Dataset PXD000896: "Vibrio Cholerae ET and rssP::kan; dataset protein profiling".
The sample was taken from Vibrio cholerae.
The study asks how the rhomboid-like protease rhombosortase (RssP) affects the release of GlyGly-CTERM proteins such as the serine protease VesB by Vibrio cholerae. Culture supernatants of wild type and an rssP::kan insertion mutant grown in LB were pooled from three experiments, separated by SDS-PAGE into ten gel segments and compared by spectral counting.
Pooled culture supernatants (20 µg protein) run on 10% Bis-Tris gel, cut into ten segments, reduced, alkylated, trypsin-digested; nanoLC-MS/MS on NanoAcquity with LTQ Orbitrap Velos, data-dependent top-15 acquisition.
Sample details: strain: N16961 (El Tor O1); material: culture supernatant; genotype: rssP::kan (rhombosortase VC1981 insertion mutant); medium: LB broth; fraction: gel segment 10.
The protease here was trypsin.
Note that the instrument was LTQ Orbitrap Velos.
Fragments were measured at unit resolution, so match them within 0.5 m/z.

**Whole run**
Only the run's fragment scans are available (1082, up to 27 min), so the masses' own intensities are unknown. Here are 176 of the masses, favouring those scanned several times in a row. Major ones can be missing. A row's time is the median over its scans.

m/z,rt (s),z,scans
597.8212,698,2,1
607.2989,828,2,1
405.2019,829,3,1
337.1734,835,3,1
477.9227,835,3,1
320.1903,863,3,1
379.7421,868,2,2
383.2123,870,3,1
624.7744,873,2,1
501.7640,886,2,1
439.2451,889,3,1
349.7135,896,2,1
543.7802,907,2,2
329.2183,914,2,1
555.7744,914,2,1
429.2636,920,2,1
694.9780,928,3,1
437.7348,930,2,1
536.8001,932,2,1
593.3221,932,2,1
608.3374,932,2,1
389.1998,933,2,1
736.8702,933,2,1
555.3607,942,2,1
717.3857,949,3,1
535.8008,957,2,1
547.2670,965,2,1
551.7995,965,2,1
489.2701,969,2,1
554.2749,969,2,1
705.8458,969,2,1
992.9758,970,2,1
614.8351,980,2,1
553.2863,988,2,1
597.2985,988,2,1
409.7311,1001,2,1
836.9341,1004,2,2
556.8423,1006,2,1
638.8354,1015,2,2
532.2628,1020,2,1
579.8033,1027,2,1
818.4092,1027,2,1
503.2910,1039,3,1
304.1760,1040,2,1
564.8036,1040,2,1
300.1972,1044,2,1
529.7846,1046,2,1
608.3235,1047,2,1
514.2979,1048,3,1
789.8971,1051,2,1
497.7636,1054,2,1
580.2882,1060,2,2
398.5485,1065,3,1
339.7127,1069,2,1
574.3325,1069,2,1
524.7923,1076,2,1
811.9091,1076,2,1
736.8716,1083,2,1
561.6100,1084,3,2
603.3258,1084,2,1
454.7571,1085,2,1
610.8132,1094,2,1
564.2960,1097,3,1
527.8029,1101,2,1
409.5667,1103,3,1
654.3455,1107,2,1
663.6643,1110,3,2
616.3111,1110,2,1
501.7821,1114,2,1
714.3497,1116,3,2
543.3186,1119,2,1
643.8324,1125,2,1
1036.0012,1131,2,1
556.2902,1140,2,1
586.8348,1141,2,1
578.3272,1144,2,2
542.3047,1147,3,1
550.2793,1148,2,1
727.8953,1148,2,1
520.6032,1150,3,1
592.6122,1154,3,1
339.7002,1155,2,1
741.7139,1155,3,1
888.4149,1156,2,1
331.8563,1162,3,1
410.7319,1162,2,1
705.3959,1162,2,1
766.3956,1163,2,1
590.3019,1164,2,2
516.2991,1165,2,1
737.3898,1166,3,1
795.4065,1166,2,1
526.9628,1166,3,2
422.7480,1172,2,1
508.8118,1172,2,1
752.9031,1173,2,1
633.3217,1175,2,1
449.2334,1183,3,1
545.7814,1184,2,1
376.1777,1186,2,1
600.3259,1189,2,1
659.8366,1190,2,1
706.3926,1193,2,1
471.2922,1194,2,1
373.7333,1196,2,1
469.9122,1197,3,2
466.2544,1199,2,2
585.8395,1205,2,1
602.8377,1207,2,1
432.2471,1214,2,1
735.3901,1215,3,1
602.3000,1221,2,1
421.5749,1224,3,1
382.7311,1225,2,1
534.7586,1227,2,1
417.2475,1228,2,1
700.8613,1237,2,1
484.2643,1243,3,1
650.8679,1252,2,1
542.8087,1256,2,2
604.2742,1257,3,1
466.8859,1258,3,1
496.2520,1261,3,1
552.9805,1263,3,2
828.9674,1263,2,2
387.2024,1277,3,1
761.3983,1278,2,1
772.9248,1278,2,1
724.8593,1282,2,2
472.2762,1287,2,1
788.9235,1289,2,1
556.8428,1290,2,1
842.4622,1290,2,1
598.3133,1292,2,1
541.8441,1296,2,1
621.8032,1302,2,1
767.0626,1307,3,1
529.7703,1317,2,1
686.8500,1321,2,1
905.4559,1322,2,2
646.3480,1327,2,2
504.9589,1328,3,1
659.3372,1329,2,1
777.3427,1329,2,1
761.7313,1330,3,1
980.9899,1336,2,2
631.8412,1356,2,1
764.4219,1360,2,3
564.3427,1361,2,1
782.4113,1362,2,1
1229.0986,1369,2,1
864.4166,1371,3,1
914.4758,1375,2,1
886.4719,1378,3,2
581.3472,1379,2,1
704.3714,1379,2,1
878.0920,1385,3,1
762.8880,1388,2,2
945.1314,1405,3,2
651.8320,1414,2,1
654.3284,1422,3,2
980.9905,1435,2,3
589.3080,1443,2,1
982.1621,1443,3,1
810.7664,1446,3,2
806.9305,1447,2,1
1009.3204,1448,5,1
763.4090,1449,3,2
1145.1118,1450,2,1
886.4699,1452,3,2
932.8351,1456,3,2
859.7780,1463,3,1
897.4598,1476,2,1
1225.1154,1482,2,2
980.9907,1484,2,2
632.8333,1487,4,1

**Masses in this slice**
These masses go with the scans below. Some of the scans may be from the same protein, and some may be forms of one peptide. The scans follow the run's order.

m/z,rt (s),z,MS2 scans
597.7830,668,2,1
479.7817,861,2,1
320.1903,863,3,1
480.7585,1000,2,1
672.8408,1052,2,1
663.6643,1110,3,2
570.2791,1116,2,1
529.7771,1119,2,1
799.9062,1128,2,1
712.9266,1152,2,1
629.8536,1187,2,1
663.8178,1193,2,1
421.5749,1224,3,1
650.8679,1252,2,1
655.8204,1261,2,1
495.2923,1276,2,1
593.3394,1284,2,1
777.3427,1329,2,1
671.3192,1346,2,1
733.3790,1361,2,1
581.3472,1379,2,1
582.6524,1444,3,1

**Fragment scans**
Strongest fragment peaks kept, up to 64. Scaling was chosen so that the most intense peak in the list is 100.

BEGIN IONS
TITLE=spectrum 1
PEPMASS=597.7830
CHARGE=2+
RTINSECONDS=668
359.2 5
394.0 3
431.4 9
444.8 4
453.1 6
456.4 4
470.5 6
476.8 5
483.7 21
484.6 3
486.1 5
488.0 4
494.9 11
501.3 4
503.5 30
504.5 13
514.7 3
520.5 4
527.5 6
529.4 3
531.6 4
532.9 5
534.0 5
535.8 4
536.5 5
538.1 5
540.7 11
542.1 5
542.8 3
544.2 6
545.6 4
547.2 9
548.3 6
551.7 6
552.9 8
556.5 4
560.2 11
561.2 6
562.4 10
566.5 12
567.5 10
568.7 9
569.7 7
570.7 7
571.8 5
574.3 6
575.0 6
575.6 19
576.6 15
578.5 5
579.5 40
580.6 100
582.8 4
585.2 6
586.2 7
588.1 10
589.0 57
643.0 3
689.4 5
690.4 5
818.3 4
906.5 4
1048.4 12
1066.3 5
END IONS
Peak identities: y3 +RQK 431.4 | y4 +E 560.2 | y5 +E 689.4 | y6 +E 818.3 | y8++ +TS 503.5 | y9++ +S 547.2 | b9 1048.4 | y8-H2O++ 494.9 | b4-H2O 359.2 | p-H2O++ 589.0
Top candidate: TSTSEEERQK [very high]
Source protein: Oligopeptide ABC transporter periplasmic oligopeptide-binding protein (oppA, A0A0H5VTY2)

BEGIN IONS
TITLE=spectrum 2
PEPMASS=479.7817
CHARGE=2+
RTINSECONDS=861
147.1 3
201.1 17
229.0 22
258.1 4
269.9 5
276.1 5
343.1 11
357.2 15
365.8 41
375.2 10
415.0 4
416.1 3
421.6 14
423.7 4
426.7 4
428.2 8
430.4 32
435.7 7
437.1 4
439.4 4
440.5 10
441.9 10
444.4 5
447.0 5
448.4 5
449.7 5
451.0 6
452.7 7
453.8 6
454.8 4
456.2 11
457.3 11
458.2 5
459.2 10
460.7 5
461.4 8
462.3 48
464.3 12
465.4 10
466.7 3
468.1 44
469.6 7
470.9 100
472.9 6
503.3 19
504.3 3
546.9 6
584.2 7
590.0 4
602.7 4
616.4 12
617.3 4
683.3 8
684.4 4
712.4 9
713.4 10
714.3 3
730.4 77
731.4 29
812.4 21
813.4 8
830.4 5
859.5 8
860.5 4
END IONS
Peak identities: y1 +K 147.1 | y2 +E 276.1 | y3 +V 375.2 | y4 +K 503.3 | y5 +I 616.4 | y6 +N 730.4 | y6++ 365.8 | y7 +E 859.5 | y7++ 430.4 | b2 +VE 229.0 | b3 +N 343.1 | b4 +I 456.2 | b5 +K 584.2 | b6 +V 683.3 | b7 +E 812.4 | y2-H2O 258.1 | y6-H2O 712.4 | y6-NH3 713.4 | a2 201.1 | a4 428.2 | p-H2O++ 470.9 | y4 iso1 504.3 | y5 iso1 617.3 | b6 iso1 684.4 | y6-NH3 iso1 714.3 | y6 iso1 731.4 | b7 iso1 813.4 | y7 iso1 860.5
Top candidate: VENIKVEK [very high]
Source protein: Integration host factor subunit alpha (ihfA, Q9KSN4)

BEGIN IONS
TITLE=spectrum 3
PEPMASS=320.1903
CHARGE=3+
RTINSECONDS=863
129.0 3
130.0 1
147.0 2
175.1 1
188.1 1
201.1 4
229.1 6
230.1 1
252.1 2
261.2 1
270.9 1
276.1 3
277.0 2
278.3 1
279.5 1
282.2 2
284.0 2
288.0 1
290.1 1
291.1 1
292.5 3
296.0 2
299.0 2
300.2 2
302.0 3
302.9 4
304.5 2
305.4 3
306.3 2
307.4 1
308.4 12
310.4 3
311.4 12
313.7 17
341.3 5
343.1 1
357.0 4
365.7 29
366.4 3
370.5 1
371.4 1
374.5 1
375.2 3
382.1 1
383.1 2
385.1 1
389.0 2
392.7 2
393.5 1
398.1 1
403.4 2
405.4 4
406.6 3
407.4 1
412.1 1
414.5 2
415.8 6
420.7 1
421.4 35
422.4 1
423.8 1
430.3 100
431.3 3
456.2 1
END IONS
Same neutral mass as scan 2, in a different charge state and at about the same time. Recurring here: that scan's b2, y2, y3, y6++ and y7++.
Peak identities: y2 +EK 276.1 | y3 +V 375.2 | y5++ +IK 308.4 | y6++ +N 365.7 | y7++ +E 430.3 | b2 +VE 229.1 | y7-H2O++ 421.4 | a2 201.1
Top candidate: VENIKVEK [very high]
Source protein: Integration host factor subunit alpha (ihfA, Q9KSN4)

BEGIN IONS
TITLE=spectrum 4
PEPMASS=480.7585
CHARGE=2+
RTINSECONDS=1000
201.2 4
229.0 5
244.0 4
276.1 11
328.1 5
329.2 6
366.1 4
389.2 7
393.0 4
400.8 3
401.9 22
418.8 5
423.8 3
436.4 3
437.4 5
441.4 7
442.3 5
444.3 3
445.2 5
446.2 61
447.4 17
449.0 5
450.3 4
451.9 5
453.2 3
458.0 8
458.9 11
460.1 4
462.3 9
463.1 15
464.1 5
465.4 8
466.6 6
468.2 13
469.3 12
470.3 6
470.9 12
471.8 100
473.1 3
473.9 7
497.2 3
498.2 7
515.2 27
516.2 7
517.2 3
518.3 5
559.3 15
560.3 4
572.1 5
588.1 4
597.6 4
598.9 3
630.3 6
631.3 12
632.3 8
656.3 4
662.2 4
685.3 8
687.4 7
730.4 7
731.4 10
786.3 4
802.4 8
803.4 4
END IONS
Peak identities: y2 +TR 276.1 | y3 +L 389.2 | y4 +G 446.2 | y5 +I 559.3 | y6 +Q 687.4 | y7 +D 802.4 | b5 515.2 | b7 +GL 685.3 | b8 +T 786.3 | b5-H2O 497.2 | b5-NH3 498.2 | y7++ or b4 401.9 | p-H2O++ 471.8 | y4 iso1 447.4 | b5 iso1 516.2 | y5 iso1 560.3 | y7 iso1 803.4
Top candidate: ASDQIGLTR [very high]
Source protein: 2',3'-cyclic-nucleotide 2'-phosphodiesterase/3'-nucleotidase (cpdB, A0A5Q6PMQ3)

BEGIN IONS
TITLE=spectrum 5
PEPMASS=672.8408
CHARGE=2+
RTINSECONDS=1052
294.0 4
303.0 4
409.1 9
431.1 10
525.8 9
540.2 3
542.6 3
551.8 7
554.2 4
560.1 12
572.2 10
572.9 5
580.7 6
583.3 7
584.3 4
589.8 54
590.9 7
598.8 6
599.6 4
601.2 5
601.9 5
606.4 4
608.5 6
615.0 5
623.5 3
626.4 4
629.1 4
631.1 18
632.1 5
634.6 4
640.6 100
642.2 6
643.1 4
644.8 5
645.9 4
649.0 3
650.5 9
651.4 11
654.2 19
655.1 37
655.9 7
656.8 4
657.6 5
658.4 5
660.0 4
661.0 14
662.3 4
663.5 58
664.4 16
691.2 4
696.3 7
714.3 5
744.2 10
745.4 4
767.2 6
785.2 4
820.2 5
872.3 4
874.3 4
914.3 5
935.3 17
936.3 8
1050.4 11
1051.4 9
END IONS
Peak identities: y2 +QR 303.0 | y3 +Q 431.1 | y4 +E 560.1 | y5 +A 631.1 | y6 +L 744.2 | y7 +Q 872.3 | b5 601.2 | b6 +L 714.3 | b7 +A 785.2 | b8 +E 914.3 | b5-H2O 583.3 | b6-H2O 696.3 | b7-H2O 767.2 | p-H2O++ 663.5 | b5-H2O iso1 584.3 | y5 iso1 632.1 | y6 iso1 745.4
Top candidate: ELTEQLAEQQR [very high]
Source protein: RelB protein (A0A075CZD5)

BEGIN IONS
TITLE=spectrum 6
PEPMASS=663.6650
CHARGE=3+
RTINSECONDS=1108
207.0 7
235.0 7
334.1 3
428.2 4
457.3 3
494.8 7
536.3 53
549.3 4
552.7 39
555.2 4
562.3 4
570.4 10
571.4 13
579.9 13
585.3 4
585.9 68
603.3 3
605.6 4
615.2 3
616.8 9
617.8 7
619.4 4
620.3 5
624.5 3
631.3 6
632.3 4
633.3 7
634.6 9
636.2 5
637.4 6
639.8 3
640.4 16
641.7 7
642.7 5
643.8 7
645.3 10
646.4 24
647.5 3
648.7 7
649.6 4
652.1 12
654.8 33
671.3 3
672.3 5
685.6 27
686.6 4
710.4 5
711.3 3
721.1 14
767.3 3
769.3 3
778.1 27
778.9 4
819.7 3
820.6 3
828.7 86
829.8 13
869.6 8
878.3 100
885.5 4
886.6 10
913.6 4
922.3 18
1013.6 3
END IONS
Peak identities: y10++ 552.7 | y11++ +E 616.8 | y13++ +AH 721.1 | y14++ +N 778.1 | y15++ +T 828.7 | y16++ +V 878.3 | y16+++ 585.9 | y17+++ +Y 640.4 | b5 549.3 | b6 +A 620.3 | b12++ 710.4 | b17++ 922.3 | y6 or b10-H2O++ 570.4 | y7 or y12++ 685.6 | b8 or b16++ 886.6
Top candidate: AYVTNAHEDRFDLPAAAK [very high]
Source protein: Hemolysin (hlyA, P09545)

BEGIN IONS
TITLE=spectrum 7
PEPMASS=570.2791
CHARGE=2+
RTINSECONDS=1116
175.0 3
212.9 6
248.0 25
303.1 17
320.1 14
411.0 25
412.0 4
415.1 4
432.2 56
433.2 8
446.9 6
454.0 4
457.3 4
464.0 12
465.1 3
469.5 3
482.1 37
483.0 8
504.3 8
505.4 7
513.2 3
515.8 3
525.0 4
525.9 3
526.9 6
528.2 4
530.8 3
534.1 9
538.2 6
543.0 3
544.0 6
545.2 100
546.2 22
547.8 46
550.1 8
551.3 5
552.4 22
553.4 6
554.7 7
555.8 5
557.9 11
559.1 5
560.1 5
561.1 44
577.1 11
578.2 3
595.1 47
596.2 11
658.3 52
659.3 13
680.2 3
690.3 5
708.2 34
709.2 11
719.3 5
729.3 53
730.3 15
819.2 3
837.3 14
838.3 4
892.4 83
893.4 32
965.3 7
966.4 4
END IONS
Peak identities: y1 +R 175.0 | y2 +Q 303.1 | y3 +E 432.2 | y4 +I 545.2 | y5 +I 658.3 | y6 +A 729.3 | y7 +Y 892.4 | b2 +SC[+57.0215] 248.0 | b3 +Y 411.0 | b4 +A 482.1 | b5 +I 595.1 | b6 +I 708.2 | b7 +E 837.3 | b8 +Q 965.3 | y3-NH3 415.1 | y4-NH3 528.2 | b4-H2O 464.0 | b5-H2O 577.1 | b6-H2O 690.3 | b7-H2O 819.2 | a6 680.2 | p-H2O++ 561.1 | b3 iso1 412.0 | y3 iso1 433.2 | b4-H2O iso1 465.1 | b4 iso1 483.0 | y4 iso1 546.2 | b5-H2O iso1 578.2 | b5 iso1 596.2 | y5 iso1 659.3 | b6 iso1 709.2 | y6 iso1 730.3 | b7 iso1 838.3 | y7 iso1 893.4 | b8 iso1 966.4
Top candidate: SC[+57.0215]YAIIEQR [very high]
Source protein: MSHA biogenesis protein MshK (FXF03_14480, A0ABD7SJI5)

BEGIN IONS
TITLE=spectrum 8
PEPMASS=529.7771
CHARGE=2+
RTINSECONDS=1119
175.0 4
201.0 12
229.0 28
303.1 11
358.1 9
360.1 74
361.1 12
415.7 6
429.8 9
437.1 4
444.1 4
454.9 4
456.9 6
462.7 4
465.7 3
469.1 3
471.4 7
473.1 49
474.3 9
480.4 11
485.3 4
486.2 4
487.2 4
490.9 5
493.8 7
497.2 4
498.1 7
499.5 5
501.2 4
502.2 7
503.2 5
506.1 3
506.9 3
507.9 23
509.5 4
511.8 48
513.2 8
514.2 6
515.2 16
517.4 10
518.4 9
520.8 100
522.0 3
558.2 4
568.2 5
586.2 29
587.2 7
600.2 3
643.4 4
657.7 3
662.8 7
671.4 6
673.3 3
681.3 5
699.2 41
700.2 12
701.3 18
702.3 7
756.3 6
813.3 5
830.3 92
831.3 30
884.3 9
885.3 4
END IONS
Peak identities: y1 +R 175.0 | y2 +Q 303.1 | y3 +G 360.1 | y5 +LL 586.2 | y6 +D 701.3 | y7 +E 830.3 | y8++ +E 480.4 | b2 +VE 229.0 | b3 +E 358.1 | b6 +DLL 699.2 | b7 +G 756.3 | b8 +Q 884.3 | y7-NH3 813.3 | b5-H2O 568.2 | b6-H2O 681.3 | a2 201.0 | a5 558.2 | y4 or b4 473.1 | p-H2O++ 520.8 | y3 iso1 361.1 | y5 iso1 587.2 | b6 iso1 700.2 | y6 iso1 702.3 | y7 iso1 831.3 | b8 iso1 885.3
Top candidate: VEEDLLGQR [very high]
Source protein: Aspartate ammonia-lyase (VC_2698, Q9KNN3)

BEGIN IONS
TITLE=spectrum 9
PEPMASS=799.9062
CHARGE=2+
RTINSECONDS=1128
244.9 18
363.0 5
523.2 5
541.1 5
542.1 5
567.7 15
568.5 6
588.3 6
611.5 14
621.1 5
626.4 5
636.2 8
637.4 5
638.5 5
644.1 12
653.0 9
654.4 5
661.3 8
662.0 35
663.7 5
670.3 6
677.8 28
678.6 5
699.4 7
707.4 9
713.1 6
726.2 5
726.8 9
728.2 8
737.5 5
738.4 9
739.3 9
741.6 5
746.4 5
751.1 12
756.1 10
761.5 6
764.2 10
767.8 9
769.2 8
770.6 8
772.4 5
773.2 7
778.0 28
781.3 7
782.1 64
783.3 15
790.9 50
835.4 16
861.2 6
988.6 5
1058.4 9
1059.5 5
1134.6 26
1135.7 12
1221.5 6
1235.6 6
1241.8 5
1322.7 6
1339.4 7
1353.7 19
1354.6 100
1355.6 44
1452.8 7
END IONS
Peak identities: y5 636.2 | y6 +A 707.4 | y7 +K 835.4 | y10 +PSD 1134.6 | y10++ 567.7 | y11 +S 1221.5 | y11++ 611.5 | y12++ +T 662.0 | b7 764.2 | b12 1339.4 | b13 +I 1452.8 | y12-H2O++ 653.0 | b7-H2O 746.4 | b13++ or y13++ 726.8 | p-H2O++ 790.9 | y10 iso1 1135.7
Top candidate: FETSPSDKATQFIK [very high]
Source protein: 2',3'-cyclic-nucleotide 2'-phosphodiesterase/3'-nucleotidase (cpdB, A0A5Q6PMQ3)

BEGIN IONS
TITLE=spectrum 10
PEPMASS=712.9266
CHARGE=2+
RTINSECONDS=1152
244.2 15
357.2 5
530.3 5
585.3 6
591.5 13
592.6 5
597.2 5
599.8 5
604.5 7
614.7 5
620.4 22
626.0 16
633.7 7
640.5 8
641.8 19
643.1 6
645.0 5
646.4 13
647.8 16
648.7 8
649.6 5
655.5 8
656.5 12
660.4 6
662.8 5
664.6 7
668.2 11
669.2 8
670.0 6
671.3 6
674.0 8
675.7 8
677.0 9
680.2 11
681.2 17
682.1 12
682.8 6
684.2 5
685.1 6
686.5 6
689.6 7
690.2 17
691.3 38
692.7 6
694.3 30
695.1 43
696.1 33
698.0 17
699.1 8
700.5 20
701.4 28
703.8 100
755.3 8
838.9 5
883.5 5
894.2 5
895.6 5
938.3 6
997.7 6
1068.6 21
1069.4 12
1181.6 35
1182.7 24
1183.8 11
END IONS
Peak identities: y7 755.3 | y8 +K 883.5 | y9 +N 997.7 | y11 +LA 1181.6 | y12++ +T 641.8 | y2 or b3 244.2 | y11++ or b12++ 591.5 | y10 or b11 1068.6 | p-H2O++ 703.8 | y11 iso1 1182.7
Top candidate: AATLANKELGVIPK [very high]
Source protein: Aspartate ammonia-lyase (VC_2698, Q9KNN3)

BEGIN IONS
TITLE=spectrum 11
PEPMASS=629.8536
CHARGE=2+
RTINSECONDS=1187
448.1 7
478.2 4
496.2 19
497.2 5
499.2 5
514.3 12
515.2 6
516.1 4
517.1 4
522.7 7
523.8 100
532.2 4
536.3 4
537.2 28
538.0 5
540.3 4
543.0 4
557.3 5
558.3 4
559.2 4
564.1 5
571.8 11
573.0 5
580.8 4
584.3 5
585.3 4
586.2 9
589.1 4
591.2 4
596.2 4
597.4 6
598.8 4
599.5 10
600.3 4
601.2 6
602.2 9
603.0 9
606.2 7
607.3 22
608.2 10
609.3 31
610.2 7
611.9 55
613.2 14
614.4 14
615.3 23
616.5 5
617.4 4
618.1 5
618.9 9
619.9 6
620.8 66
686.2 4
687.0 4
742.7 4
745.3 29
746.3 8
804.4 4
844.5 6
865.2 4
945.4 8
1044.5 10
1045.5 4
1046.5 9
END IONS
Peak identities: y4 448.1 | y7 +LPS 745.3 | y8 +V 844.5 | y9 +T 945.4 | y10 +V 1044.5 | b5 514.3 | y6-NH3 615.3 | b5-H2O 496.2 | b6-H2O 609.3 | p-H2O++ 620.8 | b5-H2O iso1 497.2 | b6-H2O iso1 610.2 | y7 iso1 746.3 | y10 iso1 1045.5
Top candidate: TIVTVLPSSGER [high]
Source protein: Cysteine synthase (cysK, A0A656AS82)

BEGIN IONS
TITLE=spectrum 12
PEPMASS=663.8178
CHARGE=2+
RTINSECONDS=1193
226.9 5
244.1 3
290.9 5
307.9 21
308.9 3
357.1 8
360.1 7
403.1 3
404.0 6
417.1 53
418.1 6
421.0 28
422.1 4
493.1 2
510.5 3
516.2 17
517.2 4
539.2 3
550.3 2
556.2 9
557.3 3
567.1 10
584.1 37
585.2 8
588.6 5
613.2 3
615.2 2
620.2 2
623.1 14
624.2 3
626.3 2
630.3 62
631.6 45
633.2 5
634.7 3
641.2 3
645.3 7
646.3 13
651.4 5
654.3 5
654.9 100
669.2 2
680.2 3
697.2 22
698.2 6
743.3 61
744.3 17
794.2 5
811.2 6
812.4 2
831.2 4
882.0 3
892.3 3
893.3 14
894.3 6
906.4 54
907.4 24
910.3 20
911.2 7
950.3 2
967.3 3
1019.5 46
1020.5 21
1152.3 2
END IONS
Peak identities: y3 +GQR 360.1 | y4 +G 417.1 | y5 +V 516.2 | y6 +N 630.3 | y7 +I 743.3 | y8 +Y 906.4 | y9 +L 1019.5 | b2 +C[+57.0215]M[+15.9949] 307.9 | b3 +L 421.0 | b4 +Y 584.1 | b5 +I 697.2 | b6 +N 811.2 | b7 +V 910.3 | b8 +G 967.3 | b10 +GQ 1152.3 | y6-NH3 613.2 | b3-H2O 403.1 | b4-NH3 567.1 | b6-NH3 794.2 | b7-H2O 892.3 | b7-NH3 893.3 | b8-NH3 950.3 | a4 556.2 | a5 669.2 | p-H2O++ 654.9 | y4 iso1 418.1 | b3 iso1 422.1 | y5 iso1 517.2 | b4 iso1 585.2 | b5 iso1 698.2 | y7 iso1 744.3 | b6 iso1 812.4 | b7-NH3 iso1 894.3 | y8 iso1 907.4 | b7 iso1 911.2 | y9 iso1 1020.5
Top candidate: C[+57.0215]M[+15.9949]LYINVGGQR [very high]
Source protein: Antitoxin protein TsiV3 (tsiV3, Q9KN41)

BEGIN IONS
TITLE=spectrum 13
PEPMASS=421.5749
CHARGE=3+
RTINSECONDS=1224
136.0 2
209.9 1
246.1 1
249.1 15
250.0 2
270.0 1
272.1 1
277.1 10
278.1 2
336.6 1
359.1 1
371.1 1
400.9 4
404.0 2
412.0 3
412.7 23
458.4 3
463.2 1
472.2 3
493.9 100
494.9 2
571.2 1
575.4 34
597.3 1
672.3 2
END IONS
Peak identities: y4 472.2 | y7++ +AEK 400.9 | y8++ +D 458.4 | y9++ +A 493.9 | y10++ +Y 575.4 | b2 +LY 277.1 | a2 249.1
Top candidate: LYADAEKLLAR [very high]
Source protein: Oligopeptide ABC transporter periplasmic oligopeptide-binding protein (oppA, A0A0H5VTY2)

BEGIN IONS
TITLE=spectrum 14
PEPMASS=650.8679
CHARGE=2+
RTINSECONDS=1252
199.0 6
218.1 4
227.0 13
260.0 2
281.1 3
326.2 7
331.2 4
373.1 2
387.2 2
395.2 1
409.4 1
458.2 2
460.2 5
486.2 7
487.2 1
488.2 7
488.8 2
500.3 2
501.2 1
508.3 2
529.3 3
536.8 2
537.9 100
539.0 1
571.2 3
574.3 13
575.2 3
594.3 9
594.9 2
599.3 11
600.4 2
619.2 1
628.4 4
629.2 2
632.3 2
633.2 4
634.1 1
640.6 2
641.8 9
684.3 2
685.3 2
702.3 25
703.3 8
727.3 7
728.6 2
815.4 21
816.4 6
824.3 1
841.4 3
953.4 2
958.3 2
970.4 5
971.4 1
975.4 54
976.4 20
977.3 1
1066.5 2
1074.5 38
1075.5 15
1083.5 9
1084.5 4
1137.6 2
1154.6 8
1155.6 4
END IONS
Peak identities: y2 +AK 218.1 | y3 +I 331.2 | y4 +E 460.2 | y5 +N 574.3 | y6 +Q 702.3 | y7 +I 815.4 | y8 +C[+57.0215] 975.4 | y8++ 488.2 | y9 +V 1074.5 | y9++ 537.9 | y10++ +L 594.3 | b2 +IL 227.0 | b3 +V 326.2 | b4 +C[+57.0215] 486.2 | b5 +I 599.3 | b6 +Q 727.3 | b7 +N 841.4 | b8 +E 970.4 | b9 +I 1083.5 | b10 +A 1154.6 | y6-H2O 684.3 | a2 199.0 | a5 571.2 | p-H2O++ 641.8 | b4 iso1 487.2 | y5 iso1 575.2 | b5 iso1 600.4 | y6 iso1 703.3 | y7 iso1 816.4 | b8 iso1 971.4 | y8 iso1 976.4 | y9 iso1 1075.5 | b9 iso1 1084.5 | b10 iso1 1155.6
Top candidate: ILVC[+57.0215]IQNEIAK [very high]
Source protein: Antitoxin protein TsiV3 (tsiV3, Q9KN41)

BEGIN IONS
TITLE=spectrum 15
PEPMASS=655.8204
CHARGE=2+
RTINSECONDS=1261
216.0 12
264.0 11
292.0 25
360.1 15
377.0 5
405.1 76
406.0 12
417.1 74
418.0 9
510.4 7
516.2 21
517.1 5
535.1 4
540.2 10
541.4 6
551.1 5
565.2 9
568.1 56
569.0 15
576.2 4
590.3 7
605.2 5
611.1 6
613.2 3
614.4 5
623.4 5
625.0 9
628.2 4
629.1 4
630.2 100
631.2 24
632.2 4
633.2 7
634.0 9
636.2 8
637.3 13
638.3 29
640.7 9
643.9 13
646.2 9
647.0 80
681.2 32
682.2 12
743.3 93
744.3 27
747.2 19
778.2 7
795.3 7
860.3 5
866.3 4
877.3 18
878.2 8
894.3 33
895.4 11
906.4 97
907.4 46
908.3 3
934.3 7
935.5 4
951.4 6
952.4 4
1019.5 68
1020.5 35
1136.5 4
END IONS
Against scan 12, this peptide measures about 15.99 Da lighter. Recurring here: scan 12's y3, y4, y5, y6, y7, y8 and y9. Moved by the same mass: that scan's b2 to 292.0, b3 to 405.1, b4 to 568.1, b5 to 681.2, b6 to 795.3.
Peak identities: y3 +GQR 360.1 | y4 +G 417.1 | y5 +V 516.2 | y6 +N 630.2 | y7 +I 743.3 | y8 +Y 906.4 | y9 +L 1019.5 | y9++ 510.4 | b2 +C[+57.0215]M 292.0 | b3 +L 405.1 | b4 +Y 568.1 | b5 +I 681.2 | b6 +N 795.3 | b7 +V 894.3 | b8 +G 951.4 | b10 +GQ 1136.5 | y6-NH3 613.2 | b4-NH3 551.1 | b6-NH3 778.2 | b7-NH3 877.3 | b8-NH3 934.3 | a2 264.0 | a3 377.0 | a4 540.2 | a7 866.3 | p-H2O++ 647.0 | b3 iso1 406.0 | y4 iso1 418.0 | y5 iso1 517.1 | b4 iso1 569.0 | y6 iso1 631.2 | b5 iso1 682.2 | y7 iso1 744.3 | b7-NH3 iso1 878.2 | b7 iso1 895.4 | y8 iso1 907.4 | b8-NH3 iso1 935.5 | b8 iso1 952.4 | y9 iso1 1020.5
Top candidate: C[+57.0215]MLYINVGGQR [very high]
Source protein: Antitoxin protein TsiV3 (tsiV3, Q9KN41)

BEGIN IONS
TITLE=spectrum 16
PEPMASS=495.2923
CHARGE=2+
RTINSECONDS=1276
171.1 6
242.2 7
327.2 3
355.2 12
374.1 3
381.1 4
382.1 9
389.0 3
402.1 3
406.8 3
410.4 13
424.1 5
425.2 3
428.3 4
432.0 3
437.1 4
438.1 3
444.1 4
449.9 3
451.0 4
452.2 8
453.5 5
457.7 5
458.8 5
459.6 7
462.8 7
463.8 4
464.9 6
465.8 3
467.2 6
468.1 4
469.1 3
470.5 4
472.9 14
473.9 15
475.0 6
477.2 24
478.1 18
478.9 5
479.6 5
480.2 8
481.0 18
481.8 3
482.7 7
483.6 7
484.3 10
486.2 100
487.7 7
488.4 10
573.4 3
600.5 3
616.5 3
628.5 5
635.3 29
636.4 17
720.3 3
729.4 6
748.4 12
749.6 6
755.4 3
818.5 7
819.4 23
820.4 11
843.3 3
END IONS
Peak identities: y4 374.1 | y5 +N 488.4 | y6 +F 635.3 | y7 +L 748.4 | y8 +A 819.4 | y8++ 410.4 | b2 +GI 171.1 | b3 +A 242.2 | b4 +L 355.2 | b5-H2O 484.3 | b8-NH3 755.4 | a4 327.2 | p-H2O++ 486.2 | y7 iso1 749.6 | y8 iso1 820.4
Top candidate: GIALFNGVAK [very high]
Source protein: 3-hydroxyacyl-[acyl-carrier-protein] dehydratase FabZ (fabZ, Q9KPW3)

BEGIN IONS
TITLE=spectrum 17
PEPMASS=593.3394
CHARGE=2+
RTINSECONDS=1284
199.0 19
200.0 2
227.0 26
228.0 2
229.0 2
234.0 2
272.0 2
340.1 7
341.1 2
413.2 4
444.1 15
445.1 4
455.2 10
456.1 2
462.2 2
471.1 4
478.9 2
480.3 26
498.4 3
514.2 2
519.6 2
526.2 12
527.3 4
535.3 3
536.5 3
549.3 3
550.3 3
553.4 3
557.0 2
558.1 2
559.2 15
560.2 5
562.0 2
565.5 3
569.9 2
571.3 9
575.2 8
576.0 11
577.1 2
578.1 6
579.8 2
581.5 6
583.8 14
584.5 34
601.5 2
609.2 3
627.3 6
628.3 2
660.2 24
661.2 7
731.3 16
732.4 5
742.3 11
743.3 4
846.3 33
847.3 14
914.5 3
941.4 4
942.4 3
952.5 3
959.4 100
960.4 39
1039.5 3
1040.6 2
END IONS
Peak identities: y2 +SK 234.0 | y4 +PL 444.1 | y5 +D 559.2 | y6 +T 660.2 | y7 +A 731.3 | y8 +D 846.3 | y9 +L 959.4 | y9++ 480.3 | b2 +LI 227.0 | b3 +L 340.1 | b4 +D 455.2 | b5 +A 526.2 | b6 +T 627.3 | b7 +D 742.3 | b9 +PL 952.5 | b10 +S 1039.5 | y9-H2O 941.4 | b6-H2O 609.2 | a2 199.0 | p-H2O++ 584.5 | y4 iso1 445.1 | b4 iso1 456.1 | b5 iso1 527.3 | y5 iso1 560.2 | b6 iso1 628.3 | y6 iso1 661.2 | y7 iso1 732.4 | b7 iso1 743.3 | y8 iso1 847.3 | y9 iso1 960.4 | b10 iso1 1040.6
Top candidate: LILDATDPLSK [very high]
Source protein: Periplasmic nitrate reductase (napA, Q9KLR4)

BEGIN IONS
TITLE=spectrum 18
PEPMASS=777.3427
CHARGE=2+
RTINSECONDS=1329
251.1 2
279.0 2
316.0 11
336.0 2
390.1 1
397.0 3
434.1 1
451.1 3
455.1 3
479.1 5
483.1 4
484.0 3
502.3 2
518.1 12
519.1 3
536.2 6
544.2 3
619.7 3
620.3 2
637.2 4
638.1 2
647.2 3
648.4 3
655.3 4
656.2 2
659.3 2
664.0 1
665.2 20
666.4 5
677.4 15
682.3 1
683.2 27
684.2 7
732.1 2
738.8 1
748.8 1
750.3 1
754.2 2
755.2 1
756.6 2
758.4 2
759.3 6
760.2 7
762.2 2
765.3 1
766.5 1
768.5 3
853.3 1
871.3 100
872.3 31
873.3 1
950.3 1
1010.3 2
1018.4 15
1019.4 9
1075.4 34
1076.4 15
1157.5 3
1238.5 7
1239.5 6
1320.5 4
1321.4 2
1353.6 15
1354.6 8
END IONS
Peak identities: y3 +YSK 397.0 | y4 +F 544.2 | y5 +D 659.3 | y7 +PD 871.3 | y8 +F 1018.4 | y9 +G 1075.4 | y10 +Y 1238.5 | y10++ 619.7 | y11 +D 1353.6 | y11++ 677.4 | b3 +SID 316.0 | b4 +Y 479.1 | b5 +G 536.2 | b6 +F 683.2 | b9 +PDD 1010.3 | b10 +F 1157.5 | b11 +Y 1320.5 | b5-H2O 518.1 | b6-H2O 665.2 | b7-H2O 762.2 | a4 451.1 | a6 655.3 | p-H2O++ 768.5 | b5-H2O iso1 519.1 | b6-H2O iso1 666.4 | b6 iso1 684.2 | y7 iso1 872.3 | y8 iso1 1019.4 | y9 iso1 1076.4 | y10 iso1 1239.5 | b11 iso1 1321.4 | y11 iso1 1354.6
Top candidate: SIDYGFPDDFYSK [very high]
Source protein: Antitoxin protein TsiV3 (tsiV3, Q9KN41)

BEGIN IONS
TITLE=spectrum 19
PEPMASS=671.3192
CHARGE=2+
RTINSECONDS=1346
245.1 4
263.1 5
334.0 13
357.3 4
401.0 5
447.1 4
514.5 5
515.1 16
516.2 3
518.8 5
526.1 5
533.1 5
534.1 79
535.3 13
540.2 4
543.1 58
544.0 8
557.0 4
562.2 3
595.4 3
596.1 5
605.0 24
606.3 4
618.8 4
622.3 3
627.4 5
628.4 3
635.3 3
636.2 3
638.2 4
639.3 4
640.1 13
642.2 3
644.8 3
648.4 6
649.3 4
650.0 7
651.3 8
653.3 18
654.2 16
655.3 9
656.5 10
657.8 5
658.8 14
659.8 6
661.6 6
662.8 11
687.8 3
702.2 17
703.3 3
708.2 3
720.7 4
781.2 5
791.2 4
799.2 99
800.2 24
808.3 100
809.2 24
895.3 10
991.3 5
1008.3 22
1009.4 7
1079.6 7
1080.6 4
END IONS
Peak identities: y2 +ED 263.1 | y3 +A 334.0 | y4 +I 447.1 | y5 +S 534.1 | y6 +A 605.0 | y7 +P 702.2 | y8 +P 799.2 | b4 543.1 | b5 +P 640.1 | b7 +PA 808.3 | b8 +S 895.3 | b9 +I 1008.3 | y8-H2O 781.2 | b4-NH3 526.1 | b5-H2O 622.3 | b7-NH3 791.2 | b9-NH3 991.3 | a4 515.1 | y5 iso1 535.3 | b4 iso1 544.0 | y7 iso1 703.3 | y8 iso1 800.2 | b7 iso1 809.2 | b9 iso1 1009.4
Top candidate: LENWPPASIAED [very high]
Source protein: DNA-directed RNA polymerase subunit alpha (rpoA, Q9KP08)

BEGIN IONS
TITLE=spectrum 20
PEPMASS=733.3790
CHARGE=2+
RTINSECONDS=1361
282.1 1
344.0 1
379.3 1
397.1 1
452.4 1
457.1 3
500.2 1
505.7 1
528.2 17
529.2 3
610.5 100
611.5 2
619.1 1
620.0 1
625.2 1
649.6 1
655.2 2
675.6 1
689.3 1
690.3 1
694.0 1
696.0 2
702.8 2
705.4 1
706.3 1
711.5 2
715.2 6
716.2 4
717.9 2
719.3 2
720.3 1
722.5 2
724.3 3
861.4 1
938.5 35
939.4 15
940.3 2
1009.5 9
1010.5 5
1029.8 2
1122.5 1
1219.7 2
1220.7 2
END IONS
Peak identities: y7 938.5 | y8 +A 1009.5 | y10 +PI 1219.7 | y10++ 610.5 | b4 457.1 | b5 +A 528.2 | p-H2O++ 724.3 | b5 iso1 529.2 | y7 iso1 939.4 | y8 iso1 1010.5 | y10 iso1 1220.7
Top candidate: DMPIAPIYQYVR [very high]
Source protein: Oligopeptide ABC transporter periplasmic oligopeptide-binding protein (oppA, A0A0H5VTY2)

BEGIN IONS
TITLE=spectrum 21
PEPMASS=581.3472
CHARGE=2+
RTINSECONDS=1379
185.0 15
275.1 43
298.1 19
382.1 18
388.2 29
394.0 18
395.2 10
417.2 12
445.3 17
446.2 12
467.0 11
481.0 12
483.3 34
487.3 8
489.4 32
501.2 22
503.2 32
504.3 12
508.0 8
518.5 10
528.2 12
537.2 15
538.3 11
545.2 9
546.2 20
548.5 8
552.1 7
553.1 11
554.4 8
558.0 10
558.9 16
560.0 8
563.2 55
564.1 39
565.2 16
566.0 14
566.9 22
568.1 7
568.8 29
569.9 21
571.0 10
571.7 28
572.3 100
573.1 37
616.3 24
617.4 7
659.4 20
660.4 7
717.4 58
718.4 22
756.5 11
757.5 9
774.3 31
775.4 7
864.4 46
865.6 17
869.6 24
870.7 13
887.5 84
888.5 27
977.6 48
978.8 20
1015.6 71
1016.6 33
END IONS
Peak identities: y2 +KQ 275.1 | y3 +I 388.2 | y4 +D 503.2 | y5 +L 616.3 | y6 +T 717.4 | y7 +F 864.4 | y8 +L 977.6 | y8++ 489.4 | b2 +LA 185.0 | b3 +L 298.1 | b4 +F 445.3 | b5 +T 546.2 | b6 +L 659.4 | b7 +D 774.3 | b8 +I 887.5 | b9 +K 1015.6 | b5-H2O 528.2 | b7-H2O 756.5 | b8-H2O 869.6 | a4 417.2 | p-H2O++ 572.3 | y4 iso1 504.3 | y5 iso1 617.4 | b6 iso1 660.4 | y6 iso1 718.4 | b7 iso1 775.4 | y7 iso1 865.6 | b8-H2O iso1 870.7 | b8 iso1 888.5 | y8 iso1 978.8 | b9 iso1 1016.6
Top candidate: LALFTLDIKQ [very high]
Source protein: MSHA biogenesis protein MshK (FXF03_14480, A0ABD7SJI5)

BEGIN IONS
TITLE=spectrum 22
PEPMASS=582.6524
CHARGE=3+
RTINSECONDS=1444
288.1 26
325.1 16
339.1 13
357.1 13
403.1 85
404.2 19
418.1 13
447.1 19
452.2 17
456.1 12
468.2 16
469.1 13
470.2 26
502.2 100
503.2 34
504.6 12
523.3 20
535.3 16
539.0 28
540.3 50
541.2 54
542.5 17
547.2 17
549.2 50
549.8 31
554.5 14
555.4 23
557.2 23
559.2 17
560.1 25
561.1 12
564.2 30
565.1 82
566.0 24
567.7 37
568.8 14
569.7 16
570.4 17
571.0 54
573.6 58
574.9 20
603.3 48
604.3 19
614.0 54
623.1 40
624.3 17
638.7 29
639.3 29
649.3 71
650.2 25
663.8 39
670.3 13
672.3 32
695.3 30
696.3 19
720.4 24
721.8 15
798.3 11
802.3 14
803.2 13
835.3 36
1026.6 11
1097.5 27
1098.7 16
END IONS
Peak identities: y2 +LR 288.1 | y3 +D 403.1 | y4 +V 502.2 | y5 +F 649.3 | y5++ 325.1 | y6 +A 720.4 | y7 +D 835.3 | y7++ 418.1 | y9++ +QL 539.0 | y10++ +E 603.3 | y11++ +A 638.7 | y12++ +L 695.3 | y14++ +TI 802.3 | b4 357.1 | b5 +L 470.2 | b6 +A 541.2 | b7 +E 670.3 | b8 +Q 798.3 | b9++ +L 456.1 | b10 +D 1026.6 | b11 +A 1097.5 | b11++ 549.2 | b12++ +F 623.1 | b13++ +V 672.3 | b4-H2O 339.1 | b5-H2O 452.2 | b11-H2O++ 540.3 | b12-H2O++ 614.0 | y3 iso1 404.2 | y4 iso1 503.2 | y5 iso1 650.2
Top candidate: AATILAEQLDAFVDLR [very high]
Source protein: DNA-directed RNA polymerase subunit alpha (rpoA, Q9KP08)

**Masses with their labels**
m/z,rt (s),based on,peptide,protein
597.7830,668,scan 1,TSTSEEERQK,oppA
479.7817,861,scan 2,VENIKVEK,ihfA
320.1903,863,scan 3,VENIKVEK,ihfA
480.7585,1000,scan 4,ASDQIGLTR,cpdB
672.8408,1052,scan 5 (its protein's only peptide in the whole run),ELTEQLAEQQR,RelB protein (A0A075CZD5) (rests on one peptide)
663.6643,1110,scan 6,AYVTNAHEDRFDLPAAAK,hlyA
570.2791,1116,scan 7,SC[+57.0215]YAIIEQR,MSHA biogenesis protein MshK (A0ABD7SJI5)
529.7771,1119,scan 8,VEEDLLGQR,Aspartate ammonia-lyase (Q9KNN3)
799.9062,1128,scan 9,FETSPSDKATQFIK,cpdB
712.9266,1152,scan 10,AATLANKELGVIPK,Aspartate ammonia-lyase (Q9KNN3)
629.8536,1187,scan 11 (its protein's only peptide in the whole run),TIVTVLPSSGER,cysK (rests on one peptide)
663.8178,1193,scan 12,C[+57.0215]M[+15.9949]LYINVGGQR,tsiV3
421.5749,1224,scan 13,LYADAEKLLAR,oppA
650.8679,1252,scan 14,ILVC[+57.0215]IQNEIAK,tsiV3
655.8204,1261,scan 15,C[+57.0215]MLYINVGGQR,tsiV3
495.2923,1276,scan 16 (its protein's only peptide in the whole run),GIALFNGVAK,fabZ (rests on one peptide)
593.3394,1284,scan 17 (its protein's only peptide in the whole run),LILDATDPLSK,napA (rests on one peptide)
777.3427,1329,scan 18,SIDYGFPDDFYSK,tsiV3
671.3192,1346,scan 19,LENWPPASIAED,rpoA
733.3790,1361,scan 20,DMPIAPIYQYVR,oppA
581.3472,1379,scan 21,LALFTLDIKQ,MSHA biogenesis protein MshK (A0ABD7SJI5)
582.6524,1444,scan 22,AATILAEQLDAFVDLR,rpoA

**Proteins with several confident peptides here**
- Scans 1, 13 and 20: 3 peptides of Oligopeptide ABC transporter periplasmic oligopeptide-binding protein (oppA, A0A0H5VTY2). These scans cover residues 481-513 of its 543 residues.
- Scans 4 and 9: 2 peptides of 2',3'-cyclic-nucleotide 2'-phosphodiesterase/3'-nucleotidase (cpdB, A0A5Q6PMQ3). These scans cover residues 52-60 and 614-627 of its 653 residues.
- Scans 7 and 21: 2 peptides of MSHA biogenesis protein MshK (FXF03_14480, A0ABD7SJI5). These scans cover residues 56-64 and 96-105 of its 105 residues.
- Scans 8 and 10: 2 peptides of Aspartate ammonia-lyase (VC_2698, Q9KNN3). These scans cover residues 17-25 and 67-80 of its 483 residues.
- Scans 12, 14, 15 and 18: 3 peptides of Antitoxin protein TsiV3 (tsiV3, Q9KN41). These scans cover residues 38-48, 61-73 and 82-92 of its 122 residues.
- Scans 19 and 22: 2 peptides of DNA-directed RNA polymerase subunit alpha (rpoA, Q9KP08). These scans cover residues 221-236 and 319-330 of its 330 residues.